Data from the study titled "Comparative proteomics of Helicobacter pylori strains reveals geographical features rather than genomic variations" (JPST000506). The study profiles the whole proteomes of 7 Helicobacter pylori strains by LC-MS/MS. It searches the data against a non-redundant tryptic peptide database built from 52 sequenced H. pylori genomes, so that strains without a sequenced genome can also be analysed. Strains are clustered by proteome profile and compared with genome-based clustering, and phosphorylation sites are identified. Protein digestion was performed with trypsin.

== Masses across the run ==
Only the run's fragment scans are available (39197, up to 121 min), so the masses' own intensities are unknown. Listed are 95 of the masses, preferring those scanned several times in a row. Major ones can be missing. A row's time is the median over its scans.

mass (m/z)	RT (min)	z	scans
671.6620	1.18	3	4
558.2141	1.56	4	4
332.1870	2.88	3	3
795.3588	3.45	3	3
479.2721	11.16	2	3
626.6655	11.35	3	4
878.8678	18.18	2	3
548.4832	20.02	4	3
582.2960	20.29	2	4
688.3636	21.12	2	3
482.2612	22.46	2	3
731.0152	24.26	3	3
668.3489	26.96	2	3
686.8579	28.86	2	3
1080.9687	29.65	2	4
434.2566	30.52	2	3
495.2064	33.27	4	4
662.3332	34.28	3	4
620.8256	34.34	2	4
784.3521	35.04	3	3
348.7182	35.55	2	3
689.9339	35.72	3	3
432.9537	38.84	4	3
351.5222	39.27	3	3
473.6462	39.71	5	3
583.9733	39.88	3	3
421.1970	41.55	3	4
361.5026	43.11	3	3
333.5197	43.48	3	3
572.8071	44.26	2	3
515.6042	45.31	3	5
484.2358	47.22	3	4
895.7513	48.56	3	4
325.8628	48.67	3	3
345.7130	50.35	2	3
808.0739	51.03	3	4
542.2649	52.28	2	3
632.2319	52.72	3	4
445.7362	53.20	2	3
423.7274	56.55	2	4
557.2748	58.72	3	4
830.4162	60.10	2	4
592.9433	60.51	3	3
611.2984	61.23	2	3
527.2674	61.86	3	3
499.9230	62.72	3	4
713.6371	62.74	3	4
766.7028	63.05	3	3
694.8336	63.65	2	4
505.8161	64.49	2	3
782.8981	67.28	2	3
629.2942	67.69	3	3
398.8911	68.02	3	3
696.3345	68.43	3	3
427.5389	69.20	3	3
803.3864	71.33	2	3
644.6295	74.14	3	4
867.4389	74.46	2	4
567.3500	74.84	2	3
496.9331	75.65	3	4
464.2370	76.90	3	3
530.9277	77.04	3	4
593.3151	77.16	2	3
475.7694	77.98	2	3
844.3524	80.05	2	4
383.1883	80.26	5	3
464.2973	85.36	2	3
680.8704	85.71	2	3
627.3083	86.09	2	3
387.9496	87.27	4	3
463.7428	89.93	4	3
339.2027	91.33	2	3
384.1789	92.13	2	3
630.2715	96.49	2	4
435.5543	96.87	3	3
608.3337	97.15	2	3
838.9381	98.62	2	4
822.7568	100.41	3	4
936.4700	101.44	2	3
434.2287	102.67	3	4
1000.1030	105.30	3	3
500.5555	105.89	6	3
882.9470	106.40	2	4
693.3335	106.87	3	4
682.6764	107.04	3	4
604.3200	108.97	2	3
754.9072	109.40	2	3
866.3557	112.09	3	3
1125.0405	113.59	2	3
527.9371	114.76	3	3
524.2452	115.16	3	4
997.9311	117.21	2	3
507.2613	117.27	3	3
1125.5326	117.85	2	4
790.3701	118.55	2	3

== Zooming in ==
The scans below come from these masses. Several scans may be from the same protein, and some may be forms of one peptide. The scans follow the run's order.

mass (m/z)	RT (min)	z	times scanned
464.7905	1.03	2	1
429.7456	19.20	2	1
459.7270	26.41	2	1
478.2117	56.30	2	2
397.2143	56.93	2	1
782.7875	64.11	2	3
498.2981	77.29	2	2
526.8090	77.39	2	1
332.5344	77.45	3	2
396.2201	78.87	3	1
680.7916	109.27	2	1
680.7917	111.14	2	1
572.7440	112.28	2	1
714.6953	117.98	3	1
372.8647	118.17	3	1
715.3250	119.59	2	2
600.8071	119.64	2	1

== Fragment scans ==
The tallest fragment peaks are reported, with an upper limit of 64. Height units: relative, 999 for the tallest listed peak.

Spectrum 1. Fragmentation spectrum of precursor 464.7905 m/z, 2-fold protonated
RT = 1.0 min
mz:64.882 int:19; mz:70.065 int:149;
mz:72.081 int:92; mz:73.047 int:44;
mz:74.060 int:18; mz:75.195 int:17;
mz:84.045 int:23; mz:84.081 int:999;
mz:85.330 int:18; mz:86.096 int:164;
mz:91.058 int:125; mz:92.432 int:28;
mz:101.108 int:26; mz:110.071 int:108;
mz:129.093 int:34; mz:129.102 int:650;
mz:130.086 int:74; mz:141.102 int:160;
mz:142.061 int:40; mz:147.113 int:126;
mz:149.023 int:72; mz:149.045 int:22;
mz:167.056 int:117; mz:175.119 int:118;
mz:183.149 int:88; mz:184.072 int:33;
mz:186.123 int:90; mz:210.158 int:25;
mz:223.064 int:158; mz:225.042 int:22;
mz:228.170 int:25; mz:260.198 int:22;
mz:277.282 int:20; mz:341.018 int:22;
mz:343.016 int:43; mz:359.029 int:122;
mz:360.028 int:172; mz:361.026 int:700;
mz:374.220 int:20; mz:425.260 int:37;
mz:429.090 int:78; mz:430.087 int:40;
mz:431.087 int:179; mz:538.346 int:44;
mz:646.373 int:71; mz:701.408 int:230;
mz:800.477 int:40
Leading candidate: KVYLIHR (0.99)
Interpreted peaks:
mz:64.882 int:19 (none); mz:70.065 int:149 (none);
mz:72.081 int:92 (imm. V); mz:73.047 int:44 (none);
mz:74.060 int:18 (none); mz:75.195 int:17 (none);
mz:84.045 int:23 (none); mz:84.081 int:999 (imm. K-NH3);
mz:85.330 int:18 (none); mz:86.096 int:164 (imm. L/I);
mz:91.058 int:125 (none); mz:92.432 int:28 (none);
mz:101.108 int:26 (a1); mz:110.071 int:108 (imm. H);
mz:129.093 int:34 (none); mz:129.102 int:650 (none);
mz:130.086 int:74 (none); mz:141.102 int:160 (none);
mz:142.061 int:40 (none); mz:147.113 int:126 (none);
mz:149.023 int:72 (none); mz:149.045 int:22 (none);
mz:167.056 int:117 (none); mz:175.119 int:118 (y1);
mz:183.149 int:88 (none); mz:184.072 int:33 (none);
mz:186.123 int:90 (none); mz:210.158 int:25 (b2-H2O);
mz:223.064 int:158 (none); mz:225.042 int:22 (none);
mz:228.170 int:25 (b2); mz:260.198 int:22 (none);
mz:277.282 int:20 (none); mz:341.018 int:22 (none);
mz:343.016 int:43 (none); mz:359.029 int:122 (none);
mz:360.028 int:172 (none); mz:361.026 int:700 (none);
mz:374.220 int:20 (none); mz:425.260 int:37 (y3);
mz:429.090 int:78 (none); mz:430.087 int:40 (none);
mz:431.087 int:179 (none); mz:538.346 int:44 (y4);
mz:646.373 int:71 (none); mz:701.408 int:230 (y5);
mz:800.477 int:40 (y6)

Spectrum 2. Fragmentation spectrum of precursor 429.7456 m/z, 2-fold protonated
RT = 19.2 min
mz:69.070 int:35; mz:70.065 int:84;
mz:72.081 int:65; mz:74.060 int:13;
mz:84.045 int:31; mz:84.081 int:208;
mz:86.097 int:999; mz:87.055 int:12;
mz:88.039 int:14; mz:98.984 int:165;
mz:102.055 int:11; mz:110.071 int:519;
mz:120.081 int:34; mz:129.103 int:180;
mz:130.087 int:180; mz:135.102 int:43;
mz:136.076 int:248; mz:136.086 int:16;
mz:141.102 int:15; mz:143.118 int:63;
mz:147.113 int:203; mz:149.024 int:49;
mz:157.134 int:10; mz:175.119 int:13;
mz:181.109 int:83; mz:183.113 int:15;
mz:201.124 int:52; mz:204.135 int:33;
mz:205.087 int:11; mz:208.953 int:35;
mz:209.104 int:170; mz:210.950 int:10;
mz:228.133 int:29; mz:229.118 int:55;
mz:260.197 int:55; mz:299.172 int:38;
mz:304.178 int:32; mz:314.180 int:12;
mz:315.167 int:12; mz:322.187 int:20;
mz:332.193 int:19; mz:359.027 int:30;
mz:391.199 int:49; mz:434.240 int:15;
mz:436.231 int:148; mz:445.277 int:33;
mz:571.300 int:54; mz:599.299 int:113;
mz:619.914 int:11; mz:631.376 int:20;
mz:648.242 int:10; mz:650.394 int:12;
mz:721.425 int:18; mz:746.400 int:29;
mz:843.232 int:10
Leading candidate: HALNYLK (0.99)
Interpreted peaks:
mz:69.070 int:35 (none); mz:70.065 int:84 (none);
mz:72.081 int:65 (none); mz:74.060 int:13 (none);
mz:84.045 int:31 (none); mz:84.081 int:208 (imm. K-NH3);
mz:86.097 int:999 (imm. L/I); mz:87.055 int:12 (imm. N);
mz:88.039 int:14 (none); mz:98.984 int:165 (none);
mz:102.055 int:11 (none); mz:110.071 int:519 (imm. H);
mz:120.081 int:34 (none); mz:129.103 int:180 (y1-H2O);
mz:130.087 int:180 (y1-NH3); mz:135.102 int:43 (none);
mz:136.076 int:248 (imm. Y); mz:136.086 int:16 (none);
mz:141.102 int:15 (none); mz:143.118 int:63 (none);
mz:147.113 int:203 (y1); mz:149.024 int:49 (none);
mz:157.134 int:10 (none); mz:175.119 int:13 (none);
mz:181.109 int:83 (a2); mz:183.113 int:15 (none);
mz:201.124 int:52 (none); mz:204.135 int:33 (none);
mz:205.087 int:11 (none); mz:208.953 int:35 (none);
mz:209.104 int:170 (b2); mz:210.950 int:10 (none);
mz:228.133 int:29 (int. LN); mz:229.118 int:55 (none);
mz:260.197 int:55 (y2); mz:299.172 int:38 (int. ALN);
mz:304.178 int:32 (b3-H2O); mz:314.180 int:12 (none);
mz:315.167 int:12 (none); mz:322.187 int:20 (b3);
mz:332.193 int:19 (none); mz:359.027 int:30 (none);
mz:391.199 int:49 (int. LNY); mz:434.240 int:15 (none);
mz:436.231 int:148 (b4); mz:445.277 int:33 (none);
mz:571.300 int:54 (a5); mz:599.299 int:113 (b5);
mz:619.914 int:11 (none); mz:631.376 int:20 (none);
mz:648.242 int:10 (none); mz:650.394 int:12 (y5);
mz:721.425 int:18 (y6); mz:746.400 int:29 (none);
mz:843.232 int:10 (none)

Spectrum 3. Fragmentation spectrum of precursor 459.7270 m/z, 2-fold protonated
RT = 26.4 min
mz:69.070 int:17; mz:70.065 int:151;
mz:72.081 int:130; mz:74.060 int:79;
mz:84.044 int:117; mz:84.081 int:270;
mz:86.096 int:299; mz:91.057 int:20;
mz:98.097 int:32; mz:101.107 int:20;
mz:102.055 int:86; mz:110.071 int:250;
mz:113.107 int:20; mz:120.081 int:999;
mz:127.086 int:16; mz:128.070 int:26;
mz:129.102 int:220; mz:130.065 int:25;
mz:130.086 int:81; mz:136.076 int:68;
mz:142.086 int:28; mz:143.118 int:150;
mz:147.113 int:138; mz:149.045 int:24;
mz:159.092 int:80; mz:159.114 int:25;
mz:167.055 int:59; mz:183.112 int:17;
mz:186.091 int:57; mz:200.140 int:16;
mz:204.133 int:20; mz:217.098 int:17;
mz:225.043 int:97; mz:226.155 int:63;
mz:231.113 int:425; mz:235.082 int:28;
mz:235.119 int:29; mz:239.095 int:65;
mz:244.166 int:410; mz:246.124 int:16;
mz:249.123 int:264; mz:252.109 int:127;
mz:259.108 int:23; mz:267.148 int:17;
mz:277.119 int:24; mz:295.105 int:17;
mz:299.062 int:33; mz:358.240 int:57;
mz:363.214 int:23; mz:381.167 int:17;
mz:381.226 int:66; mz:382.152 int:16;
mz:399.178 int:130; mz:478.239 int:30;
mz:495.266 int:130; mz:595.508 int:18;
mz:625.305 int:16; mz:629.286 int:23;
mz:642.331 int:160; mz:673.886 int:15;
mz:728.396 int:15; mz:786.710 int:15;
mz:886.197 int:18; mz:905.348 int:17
Leading candidate: EFFNHPK (0.99)
Interpreted peaks:
mz:69.070 int:17 (none); mz:70.065 int:151 (imm. P);
mz:72.081 int:130 (none); mz:74.060 int:79 (none);
mz:84.044 int:117 (imm. E-H2O); mz:84.081 int:270 (imm. K-NH3);
mz:86.096 int:299 (none); mz:91.057 int:20 (none);
mz:98.097 int:32 (none); mz:101.107 int:20 (imm. K);
mz:102.055 int:86 (a1); mz:110.071 int:250 (imm. H);
mz:113.107 int:20 (none); mz:120.081 int:999 (imm. F);
mz:127.086 int:16 (none); mz:128.070 int:26 (none);
mz:129.102 int:220 (y1-H2O); mz:130.065 int:25 (none);
mz:130.086 int:81 (y1-NH3); mz:136.076 int:68 (none);
mz:142.086 int:28 (none); mz:143.118 int:150 (none);
mz:147.113 int:138 (y1); mz:149.045 int:24 (none);
mz:159.092 int:80 (none); mz:159.114 int:25 (none);
mz:167.055 int:59 (none); mz:183.112 int:17 (none);
mz:186.091 int:57 (none); mz:200.140 int:16 (none);
mz:204.133 int:20 (none); mz:217.098 int:17 (none);
mz:225.043 int:97 (none); mz:226.155 int:63 (y2-H2O);
mz:231.113 int:425 (none); mz:235.082 int:28 (none);
mz:235.119 int:29 (int. HP); mz:239.095 int:65 (none);
mz:244.166 int:410 (y2); mz:246.124 int:16 (none);
mz:249.123 int:264 (a2); mz:252.109 int:127 (int. NH);
mz:259.108 int:23 (b2-H2O); mz:267.148 int:17 (none);
mz:277.119 int:24 (b2); mz:295.105 int:17 (none);
mz:299.062 int:33 (none); mz:358.240 int:57 (none);
mz:363.214 int:23 (y3-H2O); mz:381.167 int:17 (none);
mz:381.226 int:66 (y3); mz:382.152 int:16 (none);
mz:399.178 int:130 (int. FNH); mz:478.239 int:30 (y4-NH3);
mz:495.266 int:130 (y4); mz:595.508 int:18 (none);
mz:625.305 int:16 (y5-NH3); mz:629.286 int:23 (none);
mz:642.331 int:160 (y5); mz:673.886 int:15 (none);
mz:728.396 int:15 (none); mz:786.710 int:15 (none);
mz:886.197 int:18 (none); mz:905.348 int:17 (none)

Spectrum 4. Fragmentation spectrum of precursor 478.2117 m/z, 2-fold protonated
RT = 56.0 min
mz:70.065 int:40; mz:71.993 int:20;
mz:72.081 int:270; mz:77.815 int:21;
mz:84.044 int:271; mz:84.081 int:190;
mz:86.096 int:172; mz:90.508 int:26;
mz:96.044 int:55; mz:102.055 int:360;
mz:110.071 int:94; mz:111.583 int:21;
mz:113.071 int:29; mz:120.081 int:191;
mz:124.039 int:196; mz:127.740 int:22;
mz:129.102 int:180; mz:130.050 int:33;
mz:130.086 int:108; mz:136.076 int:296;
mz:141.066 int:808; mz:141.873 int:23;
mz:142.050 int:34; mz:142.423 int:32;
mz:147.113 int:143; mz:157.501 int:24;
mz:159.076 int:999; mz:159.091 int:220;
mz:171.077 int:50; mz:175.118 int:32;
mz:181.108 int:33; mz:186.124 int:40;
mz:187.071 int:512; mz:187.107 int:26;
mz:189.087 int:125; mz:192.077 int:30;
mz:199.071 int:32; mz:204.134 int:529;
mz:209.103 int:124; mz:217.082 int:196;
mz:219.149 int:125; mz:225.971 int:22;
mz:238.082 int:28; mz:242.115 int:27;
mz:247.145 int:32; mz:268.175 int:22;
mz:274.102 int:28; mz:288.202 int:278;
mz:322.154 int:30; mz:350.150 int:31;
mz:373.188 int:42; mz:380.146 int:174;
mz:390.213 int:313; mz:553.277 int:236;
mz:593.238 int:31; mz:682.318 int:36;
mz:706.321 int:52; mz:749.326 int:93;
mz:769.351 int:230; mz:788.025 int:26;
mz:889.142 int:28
Leading candidate: GESEYWGK (0.99)
Interpreted peaks:
mz:70.065 int:40 (none); mz:71.993 int:20 (none);
mz:72.081 int:270 (none); mz:77.815 int:21 (none);
mz:84.044 int:271 (imm. E-H2O); mz:84.081 int:190 (imm. K-NH3);
mz:86.096 int:172 (none); mz:90.508 int:26 (none);
mz:96.044 int:55 (none); mz:102.055 int:360 (imm. E);
mz:110.071 int:94 (none); mz:111.583 int:21 (none);
mz:113.071 int:29 (none); mz:120.081 int:191 (none);
mz:124.039 int:196 (none); mz:127.740 int:22 (none);
mz:129.102 int:180 (y1-H2O); mz:130.050 int:33 (none);
mz:130.086 int:108 (y1-NH3); mz:136.076 int:296 (imm. Y);
mz:141.066 int:808 (none); mz:141.873 int:23 (none);
mz:142.050 int:34 (none); mz:142.423 int:32 (none);
mz:147.113 int:143 (y1); mz:157.501 int:24 (none);
mz:159.076 int:999 (a2); mz:159.091 int:220 (imm. W);
mz:171.077 int:50 (none); mz:175.118 int:32 (none);
mz:181.108 int:33 (none); mz:186.124 int:40 (y2-H2O);
mz:187.071 int:512 (b2); mz:187.107 int:26 (y2-NH3);
mz:189.087 int:125 (int. ES-CO); mz:192.077 int:30 (none);
mz:199.071 int:32 (int. ES-H2O); mz:204.134 int:529 (y2);
mz:209.103 int:124 (none); mz:217.082 int:196 (int. ES);
mz:219.149 int:125 (none); mz:225.971 int:22 (none);
mz:238.082 int:28 (none); mz:242.115 int:27 (none);
mz:247.145 int:32 (none); mz:268.175 int:22 (none);
mz:274.102 int:28 (b3); mz:288.202 int:278 (none);
mz:322.154 int:30 (int. YW-CO); mz:350.150 int:31 (int. YW);
mz:373.188 int:42 (y3-NH3); mz:380.146 int:174 (int. SEY);
mz:390.213 int:313 (y3); mz:553.277 int:236 (y4);
mz:593.238 int:31 (none); mz:682.318 int:36 (y5);
mz:706.321 int:52 (none); mz:749.326 int:93 (none);
mz:769.351 int:230 (y6); mz:788.025 int:26 (none);
mz:889.142 int:28 (none)

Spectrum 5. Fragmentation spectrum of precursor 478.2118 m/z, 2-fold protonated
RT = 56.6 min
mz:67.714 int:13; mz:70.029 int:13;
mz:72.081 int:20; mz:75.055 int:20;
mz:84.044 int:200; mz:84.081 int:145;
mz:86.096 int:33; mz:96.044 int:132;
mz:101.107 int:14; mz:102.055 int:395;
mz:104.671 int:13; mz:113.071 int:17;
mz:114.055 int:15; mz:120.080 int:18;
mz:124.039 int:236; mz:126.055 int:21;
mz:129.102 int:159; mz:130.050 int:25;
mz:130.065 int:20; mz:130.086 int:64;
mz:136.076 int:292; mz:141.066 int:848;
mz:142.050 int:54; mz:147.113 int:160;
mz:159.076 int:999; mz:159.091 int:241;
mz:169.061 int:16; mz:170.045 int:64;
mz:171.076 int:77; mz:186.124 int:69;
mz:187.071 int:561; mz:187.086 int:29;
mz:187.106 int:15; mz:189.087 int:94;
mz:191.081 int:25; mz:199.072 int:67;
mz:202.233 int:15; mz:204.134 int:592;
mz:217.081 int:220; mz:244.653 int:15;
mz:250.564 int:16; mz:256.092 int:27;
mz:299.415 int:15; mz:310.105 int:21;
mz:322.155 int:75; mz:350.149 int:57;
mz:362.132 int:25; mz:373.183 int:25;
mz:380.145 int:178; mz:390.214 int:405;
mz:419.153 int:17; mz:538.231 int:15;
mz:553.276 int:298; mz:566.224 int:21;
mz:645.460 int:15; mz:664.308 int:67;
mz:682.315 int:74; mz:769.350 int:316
Same precursor as scan 4. The peaks in common include scan 4's b2, y1, y2, y3, y4, y5 and y6.
Leading candidate: GESEYWGK (0.99)
Interpreted peaks:
mz:67.714 int:13 (none); mz:70.029 int:13 (none);
mz:72.081 int:20 (none); mz:75.055 int:20 (none);
mz:84.044 int:200 (imm. E-H2O); mz:84.081 int:145 (imm. K-NH3);
mz:86.096 int:33 (none); mz:96.044 int:132 (none);
mz:101.107 int:14 (imm. K); mz:102.055 int:395 (imm. E);
mz:104.671 int:13 (none); mz:113.071 int:17 (none);
mz:114.055 int:15 (none); mz:120.080 int:18 (none);
mz:124.039 int:236 (none); mz:126.055 int:21 (none);
mz:129.102 int:159 (y1-H2O); mz:130.050 int:25 (none);
mz:130.065 int:20 (none); mz:130.086 int:64 (y1-NH3);
mz:136.076 int:292 (imm. Y); mz:141.066 int:848 (none);
mz:142.050 int:54 (none); mz:147.113 int:160 (y1);
mz:159.076 int:999 (a2); mz:159.091 int:241 (imm. W);
mz:169.061 int:16 (b2-H2O); mz:170.045 int:64 (none);
mz:171.076 int:77 (none); mz:186.124 int:69 (y2-H2O);
mz:187.071 int:561 (b2); mz:187.086 int:29 (none);
mz:187.106 int:15 (y2-NH3); mz:189.087 int:94 (int. ES-CO);
mz:191.081 int:25 (none); mz:199.072 int:67 (int. ES-H2O);
mz:202.233 int:15 (none); mz:204.134 int:592 (y2);
mz:217.081 int:220 (int. ES); mz:244.653 int:15 (none);
mz:250.564 int:16 (none); mz:256.092 int:27 (b3-H2O);
mz:299.415 int:15 (none); mz:310.105 int:21 (none);
mz:322.155 int:75 (int. YW-CO); mz:350.149 int:57 (int. YW);
mz:362.132 int:25 (int. SEY-H2O); mz:373.183 int:25 (y3-NH3);
mz:380.145 int:178 (int. SEY); mz:390.214 int:405 (y3);
mz:419.153 int:17 (none); mz:538.231 int:15 (none);
mz:553.276 int:298 (y4); mz:566.224 int:21 (int. SEYW);
mz:645.460 int:15 (none); mz:664.308 int:67 (y5-H2O);
mz:682.315 int:74 (y5); mz:769.350 int:316 (y6)

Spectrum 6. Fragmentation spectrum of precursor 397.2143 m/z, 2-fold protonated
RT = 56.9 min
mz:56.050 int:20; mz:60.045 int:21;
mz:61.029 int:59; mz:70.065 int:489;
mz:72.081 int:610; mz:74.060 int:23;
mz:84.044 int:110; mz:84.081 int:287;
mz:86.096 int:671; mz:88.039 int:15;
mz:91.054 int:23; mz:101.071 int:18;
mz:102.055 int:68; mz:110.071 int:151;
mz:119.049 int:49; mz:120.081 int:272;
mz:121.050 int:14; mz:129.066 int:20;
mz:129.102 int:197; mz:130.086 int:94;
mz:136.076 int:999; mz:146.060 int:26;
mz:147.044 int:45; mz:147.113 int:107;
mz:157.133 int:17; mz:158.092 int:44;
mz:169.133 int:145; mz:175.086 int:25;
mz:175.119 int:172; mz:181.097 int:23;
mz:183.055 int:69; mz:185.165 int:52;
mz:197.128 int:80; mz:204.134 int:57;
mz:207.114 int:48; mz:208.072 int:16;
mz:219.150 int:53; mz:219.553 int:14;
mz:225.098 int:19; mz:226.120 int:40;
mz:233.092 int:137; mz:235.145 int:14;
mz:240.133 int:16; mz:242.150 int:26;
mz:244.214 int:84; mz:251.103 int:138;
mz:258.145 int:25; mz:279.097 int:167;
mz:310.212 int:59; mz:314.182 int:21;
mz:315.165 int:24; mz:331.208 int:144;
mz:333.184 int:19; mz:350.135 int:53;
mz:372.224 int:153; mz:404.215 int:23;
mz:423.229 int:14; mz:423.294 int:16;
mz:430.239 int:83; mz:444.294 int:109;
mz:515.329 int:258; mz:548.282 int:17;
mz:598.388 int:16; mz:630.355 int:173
Leading candidate: YDALGVR (0.98)
Interpreted peaks:
mz:56.050 int:20 (none); mz:60.045 int:21 (none);
mz:61.029 int:59 (none); mz:70.065 int:489 (none);
mz:72.081 int:610 (imm. V); mz:74.060 int:23 (none);
mz:84.044 int:110 (none); mz:84.081 int:287 (none);
mz:86.096 int:671 (imm. L/I); mz:88.039 int:15 (imm. D);
mz:91.054 int:23 (none); mz:101.071 int:18 (none);
mz:102.055 int:68 (none); mz:110.071 int:151 (none);
mz:119.049 int:49 (none); mz:120.081 int:272 (none);
mz:121.050 int:14 (none); mz:129.066 int:20 (none);
mz:129.102 int:197 (none); mz:130.086 int:94 (none);
mz:136.076 int:999 (imm. Y); mz:146.060 int:26 (none);
mz:147.044 int:45 (none); mz:147.113 int:107 (none);
mz:157.133 int:17 (none); mz:158.092 int:44 (y1-NH3);
mz:169.133 int:145 (none); mz:175.086 int:25 (none);
mz:175.119 int:172 (y1); mz:181.097 int:23 (none);
mz:183.055 int:69 (none); mz:185.165 int:52 (none);
mz:197.128 int:80 (none); mz:204.134 int:57 (none);
mz:207.114 int:48 (none); mz:208.072 int:16 (none);
mz:219.150 int:53 (none); mz:219.553 int:14 (none);
mz:225.098 int:19 (none); mz:226.120 int:40 (none);
mz:233.092 int:137 (none); mz:235.145 int:14 (none);
mz:240.133 int:16 (none); mz:242.150 int:26 (int. ALG);
mz:244.214 int:84 (none); mz:251.103 int:138 (a2);
mz:258.145 int:25 (none); mz:279.097 int:167 (b2);
mz:310.212 int:59 (none); mz:314.182 int:21 (y3-NH3);
mz:315.165 int:24 (none); mz:331.208 int:144 (y3);
mz:333.184 int:19 (none); mz:350.135 int:53 (b3);
mz:372.224 int:153 (none); mz:404.215 int:23 (none);
mz:423.229 int:14 (none); mz:423.294 int:16 (none);
mz:430.239 int:83 (none); mz:444.294 int:109 (y4);
mz:515.329 int:258 (y5); mz:548.282 int:17 (none);
mz:598.388 int:16 (none); mz:630.355 int:173 (y6)

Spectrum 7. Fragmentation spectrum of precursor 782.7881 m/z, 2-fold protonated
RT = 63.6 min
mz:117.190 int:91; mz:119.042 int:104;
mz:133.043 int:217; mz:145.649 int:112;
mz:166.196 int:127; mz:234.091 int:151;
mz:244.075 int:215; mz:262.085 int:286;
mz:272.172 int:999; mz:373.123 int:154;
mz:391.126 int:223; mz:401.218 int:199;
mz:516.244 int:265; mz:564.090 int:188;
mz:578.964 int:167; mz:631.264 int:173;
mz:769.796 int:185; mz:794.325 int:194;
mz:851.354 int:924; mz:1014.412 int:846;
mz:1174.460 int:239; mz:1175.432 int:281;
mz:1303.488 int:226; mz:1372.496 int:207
Leading candidate: C[+57.0215]TEC[+57.0215]YGYDDEPR (0.99)
Interpreted peaks:
mz:117.190 int:91 (none); mz:119.042 int:104 (none);
mz:133.043 int:217 (a1); mz:145.649 int:112 (none);
mz:166.196 int:127 (none); mz:234.091 int:151 (a2);
mz:244.075 int:215 (b2-H2O); mz:262.085 int:286 (b2);
mz:272.172 int:999 (y2); mz:373.123 int:154 (b3-H2O);
mz:391.126 int:223 (b3); mz:401.218 int:199 (y3);
mz:516.244 int:265 (y4); mz:564.090 int:188 (none);
mz:578.964 int:167 (none); mz:631.264 int:173 (y5);
mz:769.796 int:185 (none); mz:794.325 int:194 (y6);
mz:851.354 int:924 (y7); mz:1014.412 int:846 (y8);
mz:1174.460 int:239 (y9); mz:1175.432 int:281 (none);
mz:1303.488 int:226 (y10); mz:1372.496 int:207 (none)

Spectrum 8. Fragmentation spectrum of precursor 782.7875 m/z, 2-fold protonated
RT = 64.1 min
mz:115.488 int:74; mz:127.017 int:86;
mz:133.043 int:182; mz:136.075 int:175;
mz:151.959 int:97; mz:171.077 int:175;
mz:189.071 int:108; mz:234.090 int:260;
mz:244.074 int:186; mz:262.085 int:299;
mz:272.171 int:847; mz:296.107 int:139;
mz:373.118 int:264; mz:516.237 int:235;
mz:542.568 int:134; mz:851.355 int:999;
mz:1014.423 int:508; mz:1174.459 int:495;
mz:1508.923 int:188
The same precursor as scan 7. Shared peaks include scan 7's b2, y2, y4, y7, y8 and y9.
Leading candidate: C[+57.0215]TEC[+57.0215]YGYDDEPR (0.99)
Interpreted peaks:
mz:115.488 int:74 (none); mz:127.017 int:86 (none);
mz:133.043 int:182 (a1); mz:136.075 int:175 (imm. Y);
mz:151.959 int:97 (none); mz:171.077 int:175 (none);
mz:189.071 int:108 (none); mz:234.090 int:260 (a2);
mz:244.074 int:186 (b2-H2O); mz:262.085 int:299 (b2);
mz:272.171 int:847 (y2); mz:296.107 int:139 (none);
mz:373.118 int:264 (b3-H2O); mz:516.237 int:235 (y4);
mz:542.568 int:134 (none); mz:851.355 int:999 (y7);
mz:1014.423 int:508 (y8); mz:1174.459 int:495 (y9);
mz:1508.923 int:188 (none)

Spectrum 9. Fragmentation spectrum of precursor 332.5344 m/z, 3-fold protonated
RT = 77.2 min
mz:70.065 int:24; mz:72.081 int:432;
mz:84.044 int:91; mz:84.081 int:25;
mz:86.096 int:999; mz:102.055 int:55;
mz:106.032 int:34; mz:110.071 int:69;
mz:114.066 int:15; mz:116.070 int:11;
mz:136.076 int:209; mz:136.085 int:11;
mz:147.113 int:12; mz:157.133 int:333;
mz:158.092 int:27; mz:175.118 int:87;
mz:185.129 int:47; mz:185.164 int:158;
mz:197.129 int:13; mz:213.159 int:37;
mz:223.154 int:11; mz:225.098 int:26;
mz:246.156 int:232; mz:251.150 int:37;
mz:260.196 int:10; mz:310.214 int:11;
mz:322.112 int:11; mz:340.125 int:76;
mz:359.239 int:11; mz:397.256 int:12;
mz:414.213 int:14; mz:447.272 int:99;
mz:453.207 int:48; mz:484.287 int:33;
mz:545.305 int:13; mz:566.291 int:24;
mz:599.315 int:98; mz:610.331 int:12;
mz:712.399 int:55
Leading candidate: AIVLDSHLK (0.99)
Interpreted peaks:
mz:70.065 int:24 (none); mz:72.081 int:432 (imm. V);
mz:84.044 int:91 (none); mz:84.081 int:25 (imm. K-NH3);
mz:86.096 int:999 (imm. L/I); mz:102.055 int:55 (none);
mz:106.032 int:34 (none); mz:110.071 int:69 (imm. H);
mz:114.066 int:15 (none); mz:116.070 int:11 (none);
mz:136.076 int:209 (none); mz:136.085 int:11 (none);
mz:147.113 int:12 (y1); mz:157.133 int:333 (a2);
mz:158.092 int:27 (none); mz:175.118 int:87 (none);
mz:185.129 int:47 (b2); mz:185.164 int:158 (int. IV-CO);
mz:197.129 int:13 (none); mz:213.159 int:37 (int. IV);
mz:223.154 int:11 (int. HL-CO); mz:225.098 int:26 (int. SH);
mz:246.156 int:232 (none); mz:251.150 int:37 (int. HL);
mz:260.196 int:10 (y2); mz:310.214 int:11 (none);
mz:322.112 int:11 (int. DSH-H2O); mz:340.125 int:76 (int. DSH);
mz:359.239 int:11 (none); mz:397.256 int:12 (y3);
mz:414.213 int:14 (none); mz:447.272 int:99 (none);
mz:453.207 int:48 (int. LDSH); mz:484.287 int:33 (y4);
mz:545.305 int:13 (none); mz:566.291 int:24 (none);
mz:599.315 int:98 (y5); mz:610.331 int:12 (none);
mz:712.399 int:55 (y6)

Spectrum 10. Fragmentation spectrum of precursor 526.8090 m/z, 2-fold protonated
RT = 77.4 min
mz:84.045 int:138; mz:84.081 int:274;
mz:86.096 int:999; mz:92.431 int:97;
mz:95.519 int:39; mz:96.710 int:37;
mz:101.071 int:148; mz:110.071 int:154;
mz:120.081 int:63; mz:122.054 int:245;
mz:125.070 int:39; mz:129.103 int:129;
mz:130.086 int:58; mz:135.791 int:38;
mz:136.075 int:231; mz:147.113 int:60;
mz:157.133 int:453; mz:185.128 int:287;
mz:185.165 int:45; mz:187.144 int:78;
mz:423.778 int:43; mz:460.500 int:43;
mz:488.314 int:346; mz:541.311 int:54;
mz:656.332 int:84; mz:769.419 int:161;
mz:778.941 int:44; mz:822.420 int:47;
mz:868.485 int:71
Relative to scan 9, this peptide measures about 57.02 Da heavier. Shared peaks include scan 9's b2 and y1. Shifted by that mass: scan 9's y4 to 541.31, y5 to 656.33, y6 to 769.42.
Leading candidate: AIVLDSH[+57.0215]LK (0.70); or something unlisted (0.30)
Interpreted peaks:
mz:84.045 int:138 (none); mz:84.081 int:274 (imm. K-NH3);
mz:86.096 int:999 (imm. L/I); mz:92.431 int:97 (none);
mz:95.519 int:39 (none); mz:96.710 int:37 (none);
mz:101.071 int:148 (none); mz:110.071 int:154 (imm. H);
mz:120.081 int:63 (none); mz:122.054 int:245 (none);
mz:125.070 int:39 (none); mz:129.103 int:129 (y1-H2O);
mz:130.086 int:58 (y1-NH3); mz:135.791 int:38 (none);
mz:136.075 int:231 (none); mz:147.113 int:60 (y1);
mz:157.133 int:453 (a2); mz:185.128 int:287 (b2);
mz:185.165 int:45 (none); mz:187.144 int:78 (none);
mz:423.778 int:43 (none); mz:460.500 int:43 (none);
mz:488.314 int:346 (none); mz:541.311 int:54 (y4);
mz:656.332 int:84 (y5); mz:769.419 int:161 (y6);
mz:778.941 int:44 (none); mz:822.420 int:47 (none);
mz:868.485 int:71 (y7)

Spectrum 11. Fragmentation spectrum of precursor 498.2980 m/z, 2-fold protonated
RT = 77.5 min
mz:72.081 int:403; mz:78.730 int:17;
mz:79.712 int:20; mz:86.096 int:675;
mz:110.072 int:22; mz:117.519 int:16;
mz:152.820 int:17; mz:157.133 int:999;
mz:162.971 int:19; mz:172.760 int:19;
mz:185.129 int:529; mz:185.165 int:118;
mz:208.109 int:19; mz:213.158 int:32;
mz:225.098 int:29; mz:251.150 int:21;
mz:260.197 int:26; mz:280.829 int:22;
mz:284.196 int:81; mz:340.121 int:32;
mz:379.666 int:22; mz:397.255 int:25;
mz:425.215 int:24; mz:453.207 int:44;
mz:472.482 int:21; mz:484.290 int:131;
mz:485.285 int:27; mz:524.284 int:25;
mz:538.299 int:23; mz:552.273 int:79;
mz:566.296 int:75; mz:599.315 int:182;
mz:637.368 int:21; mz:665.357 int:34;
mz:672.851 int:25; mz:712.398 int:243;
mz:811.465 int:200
The same neutral mass as scan 9, at another charge and at about the same time. The peaks in common include scan 9's b2, y2, y3, y4, y5 and y6.
Leading candidate: AIVLDSHLK (0.99)
Interpreted peaks:
mz:72.081 int:403 (imm. V); mz:78.730 int:17 (none);
mz:79.712 int:20 (none); mz:86.096 int:675 (imm. L/I);
mz:110.072 int:22 (imm. H); mz:117.519 int:16 (none);
mz:152.820 int:17 (none); mz:157.133 int:999 (a2);
mz:162.971 int:19 (none); mz:172.760 int:19 (none);
mz:185.129 int:529 (b2); mz:185.165 int:118 (int. IV-CO);
mz:208.109 int:19 (none); mz:213.158 int:32 (int. IV);
mz:225.098 int:29 (int. SH); mz:251.150 int:21 (int. HL);
mz:260.197 int:26 (y2); mz:280.829 int:22 (none);
mz:284.196 int:81 (b3); mz:340.121 int:32 (none);
mz:379.666 int:22 (none); mz:397.255 int:25 (y3);
mz:425.215 int:24 (none); mz:453.207 int:44 (int. LDSH);
mz:472.482 int:21 (none); mz:484.290 int:131 (y4);
mz:485.285 int:27 (none); mz:524.284 int:25 (none);
mz:538.299 int:23 (none); mz:552.273 int:79 (none);
mz:566.296 int:75 (none); mz:599.315 int:182 (y5);
mz:637.368 int:21 (none); mz:665.357 int:34 (none);
mz:672.851 int:25 (none); mz:712.398 int:243 (y6);
mz:811.465 int:200 (y7)

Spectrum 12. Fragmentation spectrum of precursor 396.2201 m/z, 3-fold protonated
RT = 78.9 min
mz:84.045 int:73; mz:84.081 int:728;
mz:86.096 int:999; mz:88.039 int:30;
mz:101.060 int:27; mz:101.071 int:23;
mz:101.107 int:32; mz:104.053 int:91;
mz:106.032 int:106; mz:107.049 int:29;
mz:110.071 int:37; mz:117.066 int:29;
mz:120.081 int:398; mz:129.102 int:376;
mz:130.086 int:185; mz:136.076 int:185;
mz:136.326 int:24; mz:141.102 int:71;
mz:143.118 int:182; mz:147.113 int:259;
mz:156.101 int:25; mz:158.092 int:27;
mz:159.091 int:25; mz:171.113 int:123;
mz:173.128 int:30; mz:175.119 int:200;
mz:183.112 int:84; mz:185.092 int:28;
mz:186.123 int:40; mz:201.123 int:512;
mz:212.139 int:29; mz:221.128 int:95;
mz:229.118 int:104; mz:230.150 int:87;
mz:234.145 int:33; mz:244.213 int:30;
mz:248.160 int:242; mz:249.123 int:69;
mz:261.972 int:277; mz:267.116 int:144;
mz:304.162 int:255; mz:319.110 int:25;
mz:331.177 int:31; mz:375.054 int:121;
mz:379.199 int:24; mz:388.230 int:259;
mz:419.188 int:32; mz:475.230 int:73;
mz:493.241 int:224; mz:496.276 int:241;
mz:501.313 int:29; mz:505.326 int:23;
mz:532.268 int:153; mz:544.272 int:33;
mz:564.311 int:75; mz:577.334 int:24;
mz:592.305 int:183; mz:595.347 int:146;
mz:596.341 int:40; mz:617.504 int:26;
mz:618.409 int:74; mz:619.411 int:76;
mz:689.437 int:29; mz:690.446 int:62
Leading candidate: KGYSGVVTFTK (0.99)
Interpreted peaks:
mz:84.045 int:73 (none); mz:84.081 int:728 (imm. K-NH3);
mz:86.096 int:999 (none); mz:88.039 int:30 (none);
mz:101.060 int:27 (none); mz:101.071 int:23 (none);
mz:101.107 int:32 (a1); mz:104.053 int:91 (none);
mz:106.032 int:106 (none); mz:107.049 int:29 (none);
mz:110.071 int:37 (none); mz:117.066 int:29 (none);
mz:120.081 int:398 (imm. F); mz:129.102 int:376 (y1-H2O);
mz:130.086 int:185 (y1-NH3); mz:136.076 int:185 (imm. Y);
mz:136.326 int:24 (none); mz:141.102 int:71 (none);
mz:143.118 int:182 (none); mz:147.113 int:259 (y1);
mz:156.101 int:25 (none); mz:158.092 int:27 (none);
mz:159.091 int:25 (none); mz:171.113 int:123 (none);
mz:173.128 int:30 (none); mz:175.119 int:200 (none);
mz:183.112 int:84 (none); mz:185.092 int:28 (none);
mz:186.123 int:40 (b2); mz:201.123 int:512 (none);
mz:212.139 int:29 (none); mz:221.128 int:95 (none);
mz:229.118 int:104 (none); mz:230.150 int:87 (y2-H2O);
mz:234.145 int:33 (none); mz:244.213 int:30 (none);
mz:248.160 int:242 (y2); mz:249.123 int:69 (none);
mz:261.972 int:277 (none); mz:267.116 int:144 (none);
mz:304.162 int:255 (none); mz:319.110 int:25 (none);
mz:331.177 int:31 (b3-H2O); mz:375.054 int:121 (none);
mz:379.199 int:24 (none); mz:388.230 int:259 (none);
mz:419.188 int:32 (b4-NH3); mz:475.230 int:73 (b5-H2O);
mz:493.241 int:224 (b5); mz:496.276 int:241 (y4);
mz:501.313 int:29 (none); mz:505.326 int:23 (none);
mz:532.268 int:153 (none); mz:544.272 int:33 (none);
mz:564.311 int:75 (a6); mz:577.334 int:24 (y5-H2O);
mz:592.305 int:183 (b6); mz:595.347 int:146 (y5);
mz:596.341 int:40 (none); mz:617.504 int:26 (none);
mz:618.409 int:74 (none); mz:619.411 int:76 (none);
mz:689.437 int:29 (none); mz:690.446 int:62 (none)

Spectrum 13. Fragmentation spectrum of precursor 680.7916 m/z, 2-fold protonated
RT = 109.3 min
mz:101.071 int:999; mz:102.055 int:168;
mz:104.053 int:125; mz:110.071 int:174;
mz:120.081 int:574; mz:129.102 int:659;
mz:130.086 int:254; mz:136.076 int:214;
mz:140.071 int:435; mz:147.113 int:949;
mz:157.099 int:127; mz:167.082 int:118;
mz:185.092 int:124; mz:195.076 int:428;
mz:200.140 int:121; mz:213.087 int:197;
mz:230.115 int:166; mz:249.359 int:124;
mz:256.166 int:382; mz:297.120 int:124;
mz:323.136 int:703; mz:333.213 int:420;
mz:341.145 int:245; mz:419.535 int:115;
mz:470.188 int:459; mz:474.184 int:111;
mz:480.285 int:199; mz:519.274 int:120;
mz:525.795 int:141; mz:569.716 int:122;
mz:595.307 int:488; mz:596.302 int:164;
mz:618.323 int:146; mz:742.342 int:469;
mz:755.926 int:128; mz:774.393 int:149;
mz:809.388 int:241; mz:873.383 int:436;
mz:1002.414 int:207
Leading candidate: ETQEMM[+15.9949]DFSVK (0.98)
Interpreted peaks:
mz:101.071 int:999 (imm. Q); mz:102.055 int:168 (a1);
mz:104.053 int:125 (imm. M); mz:110.071 int:174 (none);
mz:120.081 int:574 (imm. F); mz:129.102 int:659 (y1-H2O);
mz:130.086 int:254 (y1-NH3); mz:136.076 int:214 (none);
mz:140.071 int:435 (none); mz:147.113 int:949 (y1);
mz:157.099 int:127 (none); mz:167.082 int:118 (none);
mz:185.092 int:124 (none); mz:195.076 int:428 (none);
mz:200.140 int:121 (none); mz:213.087 int:197 (b2-H2O);
mz:230.115 int:166 (int. TQ); mz:249.359 int:124 (none);
mz:256.166 int:382 (none); mz:297.120 int:124 (none);
mz:323.136 int:703 (none); mz:333.213 int:420 (y3);
mz:341.145 int:245 (b3-H2O); mz:419.535 int:115 (none);
mz:470.188 int:459 (b4-H2O); mz:474.184 int:111 (none);
mz:480.285 int:199 (y4); mz:519.274 int:120 (none);
mz:525.795 int:141 (none); mz:569.716 int:122 (none);
mz:595.307 int:488 (y5); mz:596.302 int:164 (none);
mz:618.323 int:146 (none); mz:742.342 int:469 (y6);
mz:755.926 int:128 (none); mz:774.393 int:149 (none);
mz:809.388 int:241 (y7-CH4SO); mz:873.383 int:436 (y7);
mz:1002.414 int:207 (none)

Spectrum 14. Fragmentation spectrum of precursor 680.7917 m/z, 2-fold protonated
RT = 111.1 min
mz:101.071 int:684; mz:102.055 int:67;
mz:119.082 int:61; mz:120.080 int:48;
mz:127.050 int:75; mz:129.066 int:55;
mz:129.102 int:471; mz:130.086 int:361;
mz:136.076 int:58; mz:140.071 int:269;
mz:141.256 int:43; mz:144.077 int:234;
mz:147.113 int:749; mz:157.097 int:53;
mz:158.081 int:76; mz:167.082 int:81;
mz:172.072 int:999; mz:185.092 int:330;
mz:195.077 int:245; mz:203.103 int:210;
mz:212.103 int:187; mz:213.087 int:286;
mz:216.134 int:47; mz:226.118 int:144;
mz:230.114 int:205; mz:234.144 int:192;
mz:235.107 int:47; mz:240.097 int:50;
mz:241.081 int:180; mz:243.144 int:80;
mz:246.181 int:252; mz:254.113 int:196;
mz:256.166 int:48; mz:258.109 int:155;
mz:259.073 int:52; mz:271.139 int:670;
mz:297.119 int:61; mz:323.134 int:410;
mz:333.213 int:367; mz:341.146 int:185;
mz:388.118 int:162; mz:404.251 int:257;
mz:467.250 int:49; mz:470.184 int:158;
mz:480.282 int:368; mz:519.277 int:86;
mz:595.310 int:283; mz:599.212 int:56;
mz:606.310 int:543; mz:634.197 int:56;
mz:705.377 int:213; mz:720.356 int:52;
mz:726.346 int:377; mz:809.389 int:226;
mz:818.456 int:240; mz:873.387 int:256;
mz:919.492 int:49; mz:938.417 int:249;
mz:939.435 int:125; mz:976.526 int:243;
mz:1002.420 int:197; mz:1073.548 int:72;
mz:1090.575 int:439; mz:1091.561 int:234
Same precursor as scan 13, but 2 min later. A modification may sit on another residue here, which would move the fragments between the two sites. The peaks in common include scan 13's y1, y3, y4, y5 and y7.
Leading candidate: ETQEM[+15.9949]MDFSVK (0.95)
Interpreted peaks:
mz:101.071 int:684 (imm. Q); mz:102.055 int:67 (a1);
mz:119.082 int:61 (none); mz:120.080 int:48 (imm. F);
mz:127.050 int:75 (none); mz:129.066 int:55 (none);
mz:129.102 int:471 (y1-H2O); mz:130.086 int:361 (y1-NH3);
mz:136.076 int:58 (none); mz:140.071 int:269 (none);
mz:141.256 int:43 (none); mz:144.077 int:234 (none);
mz:147.113 int:749 (y1); mz:157.097 int:53 (none);
mz:158.081 int:76 (none); mz:167.082 int:81 (none);
mz:172.072 int:999 (none); mz:185.092 int:330 (none);
mz:195.077 int:245 (none); mz:203.103 int:210 (a2);
mz:212.103 int:187 (none); mz:213.087 int:286 (b2-H2O);
mz:216.134 int:47 (none); mz:226.118 int:144 (none);
mz:230.114 int:205 (none); mz:234.144 int:192 (none);
mz:235.107 int:47 (none); mz:240.097 int:50 (none);
mz:241.081 int:180 (none); mz:243.144 int:80 (none);
mz:246.181 int:252 (y2); mz:254.113 int:196 (none);
mz:256.166 int:48 (none); mz:258.109 int:155 (none);
mz:259.073 int:52 (none); mz:271.139 int:670 (none);
mz:297.119 int:61 (none); mz:323.134 int:410 (none);
mz:333.213 int:367 (y3); mz:341.146 int:185 (b3-H2O);
mz:388.118 int:162 (none); mz:404.251 int:257 (none);
mz:467.250 int:49 (none); mz:470.184 int:158 (b4-H2O);
mz:480.282 int:368 (y4); mz:519.277 int:86 (none);
mz:595.310 int:283 (y5); mz:599.212 int:56 (none);
mz:606.310 int:543 (none); mz:634.197 int:56 (none);
mz:705.377 int:213 (none); mz:720.356 int:52 (none);
mz:726.346 int:377 (y6); mz:809.389 int:226 (y7-CH4SO);
mz:818.456 int:240 (none); mz:873.387 int:256 (y7);
mz:919.492 int:49 (none); mz:938.417 int:249 (none);
mz:939.435 int:125 (none); mz:976.526 int:243 (none);
mz:1002.420 int:197 (y8); mz:1073.548 int:72 (none);
mz:1090.575 int:439 (none); mz:1091.561 int:234 (none)

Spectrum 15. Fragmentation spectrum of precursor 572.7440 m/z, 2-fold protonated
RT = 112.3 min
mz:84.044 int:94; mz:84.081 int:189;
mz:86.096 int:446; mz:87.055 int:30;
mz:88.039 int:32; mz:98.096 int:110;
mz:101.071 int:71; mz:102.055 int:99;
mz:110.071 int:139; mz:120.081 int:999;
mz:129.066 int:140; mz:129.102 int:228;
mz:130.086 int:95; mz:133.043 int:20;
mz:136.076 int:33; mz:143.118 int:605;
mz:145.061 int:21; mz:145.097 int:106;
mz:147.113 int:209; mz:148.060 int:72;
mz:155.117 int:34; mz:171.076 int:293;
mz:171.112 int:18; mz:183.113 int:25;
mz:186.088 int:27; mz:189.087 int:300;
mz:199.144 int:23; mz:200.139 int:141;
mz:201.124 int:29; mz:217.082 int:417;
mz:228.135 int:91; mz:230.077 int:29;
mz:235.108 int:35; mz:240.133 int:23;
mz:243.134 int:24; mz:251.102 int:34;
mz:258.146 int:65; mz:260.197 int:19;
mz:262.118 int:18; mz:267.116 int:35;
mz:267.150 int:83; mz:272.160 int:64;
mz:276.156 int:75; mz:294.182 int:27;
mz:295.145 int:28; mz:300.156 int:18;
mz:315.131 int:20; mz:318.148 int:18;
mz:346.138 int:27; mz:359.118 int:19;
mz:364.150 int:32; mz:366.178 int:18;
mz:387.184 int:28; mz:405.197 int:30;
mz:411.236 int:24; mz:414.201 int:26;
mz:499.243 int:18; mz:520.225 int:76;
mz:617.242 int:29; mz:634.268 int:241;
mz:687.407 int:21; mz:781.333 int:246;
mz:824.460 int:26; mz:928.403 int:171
Leading candidate: TDFFNDEEK (0.99)
Interpreted peaks:
mz:84.044 int:94 (imm. E-H2O); mz:84.081 int:189 (imm. K-NH3);
mz:86.096 int:446 (none); mz:87.055 int:30 (imm. N);
mz:88.039 int:32 (imm. D); mz:98.096 int:110 (none);
mz:101.071 int:71 (none); mz:102.055 int:99 (imm. E);
mz:110.071 int:139 (none); mz:120.081 int:999 (imm. F);
mz:129.066 int:140 (none); mz:129.102 int:228 (y1-H2O);
mz:130.086 int:95 (y1-NH3); mz:133.043 int:20 (none);
mz:136.076 int:33 (none); mz:143.118 int:605 (none);
mz:145.061 int:21 (none); mz:145.097 int:106 (none);
mz:147.113 int:209 (y1); mz:148.060 int:72 (none);
mz:155.117 int:34 (none); mz:171.076 int:293 (none);
mz:171.112 int:18 (none); mz:183.113 int:25 (none);
mz:186.088 int:27 (none); mz:189.087 int:300 (a2);
mz:199.144 int:23 (none); mz:200.139 int:141 (none);
mz:201.124 int:29 (none); mz:217.082 int:417 (b2);
mz:228.135 int:91 (none); mz:230.077 int:29 (int. ND);
mz:235.108 int:35 (none); mz:240.133 int:23 (none);
mz:243.134 int:24 (none); mz:251.102 int:34 (none);
mz:258.146 int:65 (y2-H2O); mz:260.197 int:19 (none);
mz:262.118 int:18 (int. FN); mz:267.116 int:35 (none);
mz:267.150 int:83 (int. FF-CO); mz:272.160 int:64 (none);
mz:276.156 int:75 (y2); mz:294.182 int:27 (none);
mz:295.145 int:28 (int. FF); mz:300.156 int:18 (none);
mz:315.131 int:20 (none); mz:318.148 int:18 (none);
mz:346.138 int:27 (b3-H2O); mz:359.118 int:19 (int. NDE);
mz:364.150 int:32 (b3); mz:366.178 int:18 (none);
mz:387.184 int:28 (y3-H2O); mz:405.197 int:30 (y3);
mz:411.236 int:24 (none); mz:414.201 int:26 (none);
mz:499.243 int:18 (none); mz:520.225 int:76 (y4);
mz:617.242 int:29 (y5-NH3); mz:634.268 int:241 (y5);
mz:687.407 int:21 (none); mz:781.333 int:246 (y6);
mz:824.460 int:26 (none); mz:928.403 int:171 (y7)

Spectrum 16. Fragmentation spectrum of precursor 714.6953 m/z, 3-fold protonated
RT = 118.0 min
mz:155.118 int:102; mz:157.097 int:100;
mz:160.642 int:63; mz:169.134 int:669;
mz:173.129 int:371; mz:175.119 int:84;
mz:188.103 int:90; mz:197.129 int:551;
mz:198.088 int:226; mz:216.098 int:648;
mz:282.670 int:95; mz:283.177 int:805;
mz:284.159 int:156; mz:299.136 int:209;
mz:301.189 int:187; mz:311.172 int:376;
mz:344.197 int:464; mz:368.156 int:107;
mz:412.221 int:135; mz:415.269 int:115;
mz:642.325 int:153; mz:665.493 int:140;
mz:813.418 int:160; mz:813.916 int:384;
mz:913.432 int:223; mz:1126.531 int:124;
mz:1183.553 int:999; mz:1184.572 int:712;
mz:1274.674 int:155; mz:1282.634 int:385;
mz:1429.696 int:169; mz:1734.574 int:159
Leading candidate: AGSITSPVFVGGGVSH[+57.0215]GATNNR (0.35); or something unlisted (0.65)
Interpreted peaks:
mz:155.118 int:102 (none); mz:157.097 int:100 (none);
mz:160.642 int:63 (none); mz:169.134 int:669 (none);
mz:173.129 int:371 (none); mz:175.119 int:84 (y1);
mz:188.103 int:90 (a3); mz:197.129 int:551 (none);
mz:198.088 int:226 (b3-H2O); mz:216.098 int:648 (b3);
mz:282.670 int:95 (none); mz:283.177 int:805 (none);
mz:284.159 int:156 (int. SPV); mz:299.136 int:209 (none);
mz:301.189 int:187 (none); mz:311.172 int:376 (b4-H2O);
mz:344.197 int:464 (int. PVF); mz:368.156 int:107 (none);
mz:412.221 int:135 (b5-H2O); mz:415.269 int:115 (none);
mz:642.325 int:153 (none); mz:665.493 int:140 (none);
mz:813.418 int:160 (y16 2+); mz:813.916 int:384 (none);
mz:913.432 int:223 (y8); mz:1126.531 int:124 (y11);
mz:1183.553 int:999 (y12); mz:1184.572 int:712 (none);
mz:1274.674 int:155 (none); mz:1282.634 int:385 (y13);
mz:1429.696 int:169 (y14); mz:1734.574 int:159 (none)

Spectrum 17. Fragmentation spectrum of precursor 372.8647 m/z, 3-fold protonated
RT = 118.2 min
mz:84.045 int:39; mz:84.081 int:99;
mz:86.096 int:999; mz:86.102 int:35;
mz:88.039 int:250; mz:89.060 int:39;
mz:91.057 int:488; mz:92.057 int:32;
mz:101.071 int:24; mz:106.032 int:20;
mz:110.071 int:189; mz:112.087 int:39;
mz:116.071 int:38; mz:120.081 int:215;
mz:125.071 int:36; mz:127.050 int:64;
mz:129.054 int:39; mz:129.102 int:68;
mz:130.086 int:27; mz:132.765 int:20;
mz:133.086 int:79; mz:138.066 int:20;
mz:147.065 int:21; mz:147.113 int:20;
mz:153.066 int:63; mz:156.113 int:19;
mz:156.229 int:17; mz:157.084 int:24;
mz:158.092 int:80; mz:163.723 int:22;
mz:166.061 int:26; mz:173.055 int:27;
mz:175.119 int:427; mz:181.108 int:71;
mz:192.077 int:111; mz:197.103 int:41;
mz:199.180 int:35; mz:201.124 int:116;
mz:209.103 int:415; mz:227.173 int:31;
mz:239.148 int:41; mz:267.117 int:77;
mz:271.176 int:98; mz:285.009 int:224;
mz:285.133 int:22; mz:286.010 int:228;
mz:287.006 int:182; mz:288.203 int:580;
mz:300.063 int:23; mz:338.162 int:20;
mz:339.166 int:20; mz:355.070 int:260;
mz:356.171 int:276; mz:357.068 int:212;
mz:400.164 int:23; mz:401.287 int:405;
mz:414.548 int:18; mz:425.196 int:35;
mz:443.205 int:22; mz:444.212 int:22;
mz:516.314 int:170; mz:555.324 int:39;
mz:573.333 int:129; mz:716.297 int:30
Leading candidate: AHFSTGDLLR (0.99)
Interpreted peaks:
mz:84.045 int:39 (none); mz:84.081 int:99 (none);
mz:86.096 int:999 (imm. L/I); mz:86.102 int:35 (none);
mz:88.039 int:250 (imm. D); mz:89.060 int:39 (none);
mz:91.057 int:488 (none); mz:92.057 int:32 (none);
mz:101.071 int:24 (none); mz:106.032 int:20 (none);
mz:110.071 int:189 (imm. H); mz:112.087 int:39 (imm. R-NH3);
mz:116.071 int:38 (none); mz:120.081 int:215 (imm. F);
mz:125.071 int:36 (none); mz:127.050 int:64 (none);
mz:129.054 int:39 (none); mz:129.102 int:68 (none);
mz:130.086 int:27 (none); mz:132.765 int:20 (none);
mz:133.086 int:79 (none); mz:138.066 int:20 (none);
mz:147.065 int:21 (none); mz:147.113 int:20 (none);
mz:153.066 int:63 (none); mz:156.113 int:19 (none);
mz:156.229 int:17 (none); mz:157.084 int:24 (none);
mz:158.092 int:80 (y1-NH3); mz:163.723 int:22 (none);
mz:166.061 int:26 (none); mz:173.055 int:27 (int. GD);
mz:175.119 int:427 (y1); mz:181.108 int:71 (a2);
mz:192.077 int:111 (none); mz:197.103 int:41 (none);
mz:199.180 int:35 (int. LL-CO); mz:201.124 int:116 (none);
mz:209.103 int:415 (b2); mz:227.173 int:31 (int. LL);
mz:239.148 int:41 (none); mz:267.117 int:77 (none);
mz:271.176 int:98 (y2-NH3); mz:285.009 int:224 (none);
mz:285.133 int:22 (int. HF); mz:286.010 int:228 (none);
mz:287.006 int:182 (none); mz:288.203 int:580 (y2);
mz:300.063 int:23 (none); mz:338.162 int:20 (b3-H2O);
mz:339.166 int:20 (none); mz:355.070 int:260 (none);
mz:356.171 int:276 (b3); mz:357.068 int:212 (none);
mz:400.164 int:23 (none); mz:401.287 int:405 (y3);
mz:414.548 int:18 (none); mz:425.196 int:35 (b4-H2O);
mz:443.205 int:22 (b4); mz:444.212 int:22 (none);
mz:516.314 int:170 (y4); mz:555.324 int:39 (y5-H2O);
mz:573.333 int:129 (y5); mz:716.297 int:30 (b7)

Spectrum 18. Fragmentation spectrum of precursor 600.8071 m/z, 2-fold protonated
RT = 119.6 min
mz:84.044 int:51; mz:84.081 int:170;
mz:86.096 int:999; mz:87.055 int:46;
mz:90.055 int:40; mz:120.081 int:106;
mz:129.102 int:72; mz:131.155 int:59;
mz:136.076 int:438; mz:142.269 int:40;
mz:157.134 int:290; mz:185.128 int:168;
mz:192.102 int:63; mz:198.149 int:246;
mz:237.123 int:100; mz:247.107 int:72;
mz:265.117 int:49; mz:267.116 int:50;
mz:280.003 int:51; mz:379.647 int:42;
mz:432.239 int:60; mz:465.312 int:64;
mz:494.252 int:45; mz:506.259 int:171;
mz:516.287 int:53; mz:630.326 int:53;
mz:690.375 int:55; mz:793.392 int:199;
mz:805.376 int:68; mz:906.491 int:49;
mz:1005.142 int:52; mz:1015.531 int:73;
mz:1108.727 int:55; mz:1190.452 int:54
Leading candidate: unknown

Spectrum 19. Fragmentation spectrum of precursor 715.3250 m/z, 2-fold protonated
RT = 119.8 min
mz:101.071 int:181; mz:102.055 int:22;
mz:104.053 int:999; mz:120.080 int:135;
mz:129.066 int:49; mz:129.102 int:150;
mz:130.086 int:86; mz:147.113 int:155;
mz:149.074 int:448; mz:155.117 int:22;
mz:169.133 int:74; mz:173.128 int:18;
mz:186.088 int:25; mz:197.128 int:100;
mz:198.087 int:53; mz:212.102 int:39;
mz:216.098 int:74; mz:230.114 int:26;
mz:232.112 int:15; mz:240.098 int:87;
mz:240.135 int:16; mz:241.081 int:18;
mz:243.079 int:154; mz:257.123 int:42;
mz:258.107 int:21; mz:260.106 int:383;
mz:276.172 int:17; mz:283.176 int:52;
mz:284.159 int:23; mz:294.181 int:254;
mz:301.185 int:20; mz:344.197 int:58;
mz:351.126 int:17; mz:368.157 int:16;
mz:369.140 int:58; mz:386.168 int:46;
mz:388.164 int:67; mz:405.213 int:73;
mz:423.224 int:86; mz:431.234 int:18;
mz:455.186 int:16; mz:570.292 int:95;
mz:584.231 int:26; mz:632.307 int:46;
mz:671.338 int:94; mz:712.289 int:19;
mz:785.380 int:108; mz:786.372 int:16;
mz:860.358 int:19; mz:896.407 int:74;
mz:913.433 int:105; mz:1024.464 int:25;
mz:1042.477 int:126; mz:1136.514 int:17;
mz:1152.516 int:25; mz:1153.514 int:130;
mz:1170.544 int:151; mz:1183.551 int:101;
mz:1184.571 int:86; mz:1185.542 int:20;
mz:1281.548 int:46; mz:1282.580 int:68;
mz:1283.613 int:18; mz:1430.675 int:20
Leading candidate: MQQEQNTFEFK (0.99)
Interpreted peaks:
mz:101.071 int:181 (imm. Q); mz:102.055 int:22 (imm. E);
mz:104.053 int:999 (imm. M); mz:120.080 int:135 (imm. F);
mz:129.066 int:49 (none); mz:129.102 int:150 (y1-H2O);
mz:130.086 int:86 (y1-NH3); mz:147.113 int:155 (y1);
mz:149.074 int:448 (none); mz:155.117 int:22 (none);
mz:169.133 int:74 (none); mz:173.128 int:18 (none);
mz:186.088 int:25 (none); mz:197.128 int:100 (none);
mz:198.087 int:53 (int. NT-H2O); mz:212.102 int:39 (none);
mz:216.098 int:74 (int. NT); mz:230.114 int:26 (int. QE-CO);
mz:232.112 int:15 (a2); mz:240.098 int:87 (int. QE-H2O);
mz:240.135 int:16 (none); mz:241.081 int:18 (none);
mz:243.079 int:154 (b2-NH3); mz:257.123 int:42 (int. QQ);
mz:258.107 int:21 (int. QE); mz:260.106 int:383 (b2);
mz:276.172 int:17 (y2-H2O); mz:283.176 int:52 (none);
mz:284.159 int:23 (none); mz:294.181 int:254 (y2);
mz:301.185 int:20 (none); mz:344.197 int:58 (none);
mz:351.126 int:17 (none); mz:368.157 int:16 (int. QQE-H2O);
mz:369.140 int:58 (none); mz:386.168 int:46 (int. QQE);
mz:388.164 int:67 (b3); mz:405.213 int:73 (y3-H2O);
mz:423.224 int:86 (y3); mz:431.234 int:18 (none);
mz:455.186 int:16 (none); mz:570.292 int:95 (y4);
mz:584.231 int:26 (none); mz:632.307 int:46 (none);
mz:671.338 int:94 (y5); mz:712.289 int:19 (none);
mz:785.380 int:108 (y6); mz:786.372 int:16 (none);
mz:860.358 int:19 (b7); mz:896.407 int:74 (y7-NH3);
mz:913.433 int:105 (y7); mz:1024.464 int:25 (y8-H2O);
mz:1042.477 int:126 (y8); mz:1136.514 int:17 (none);
mz:1152.516 int:25 (none); mz:1153.514 int:130 (y9-NH3);
mz:1170.544 int:151 (y9); mz:1183.551 int:101 (none);
mz:1184.571 int:86 (none); mz:1185.542 int:20 (none);
mz:1281.548 int:46 (none); mz:1282.580 int:68 (none);
mz:1283.613 int:18 (none); mz:1430.675 int:20 (none)

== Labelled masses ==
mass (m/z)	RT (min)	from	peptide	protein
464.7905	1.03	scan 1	KVYLIHR	trxB
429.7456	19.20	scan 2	HALNYLK	Cell division protein FstH (A0A518YG46)
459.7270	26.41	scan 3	EFFNHPK	Probable ABC transporter ATP-binding protein PEB1C (A0A2A6Y2L2)
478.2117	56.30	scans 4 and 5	GESEYWGK	trxB
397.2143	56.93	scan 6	YDALGVR	Cell division protein FstH (A0A518YG46)
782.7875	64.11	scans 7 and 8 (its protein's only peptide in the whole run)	C[+57.0215]TEC[+57.0215]YGYDDEPR	fdxA (rests on one peptide)
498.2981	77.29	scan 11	AIVLDSHLK	rplD
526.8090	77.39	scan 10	AIVLDSH[+57.0215]LK (uncertain)	rplD, if the peptide is right
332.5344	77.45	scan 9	AIVLDSHLK	rplD
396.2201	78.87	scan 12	KGYSGVVTFTK	Exodeoxyribonuclease III (A0A4Y4UFV8)
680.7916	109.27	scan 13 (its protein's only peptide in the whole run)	ETQEMM[+15.9949]DFSVK	adhC2 (rests on one peptide)
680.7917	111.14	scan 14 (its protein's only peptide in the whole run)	ETQEM[+15.9949]MDFSVK	adhC2 (rests on one peptide)
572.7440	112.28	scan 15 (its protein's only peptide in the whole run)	TDFFNDEEK	NCS2 family permease (A0AAE7APL2) (rests on one peptide)
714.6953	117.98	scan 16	AGSITSPVFVGGGVSH[+57.0215]GATNNR (only a guess)	rplD, if the peptide is right
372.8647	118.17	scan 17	AHFSTGDLLR	adk
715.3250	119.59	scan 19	MQQEQNTFEFK	Exodeoxyribonuclease III (A0A4Y4UFV8)
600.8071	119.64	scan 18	unlabelled	-

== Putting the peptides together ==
- Scans 1, 4 and 5: 2 peptides of Thioredoxin reductase (trxB, P56431). These scans cover residues 121-128 and 168-174 of its 311 residues.
- Scans 2 and 6: 2 peptides of Cell division protein FstH (CV728_05950, A0A518YG46). These scans cover residues 154-160 and 347-353 of its 550 residues.
- Scans 12 and 19: 2 peptides of Exodeoxyribonuclease III (B0X64_07715, A0A4Y4UFV8). These scans cover residues 38-48 and 60-70 of its 250 residues.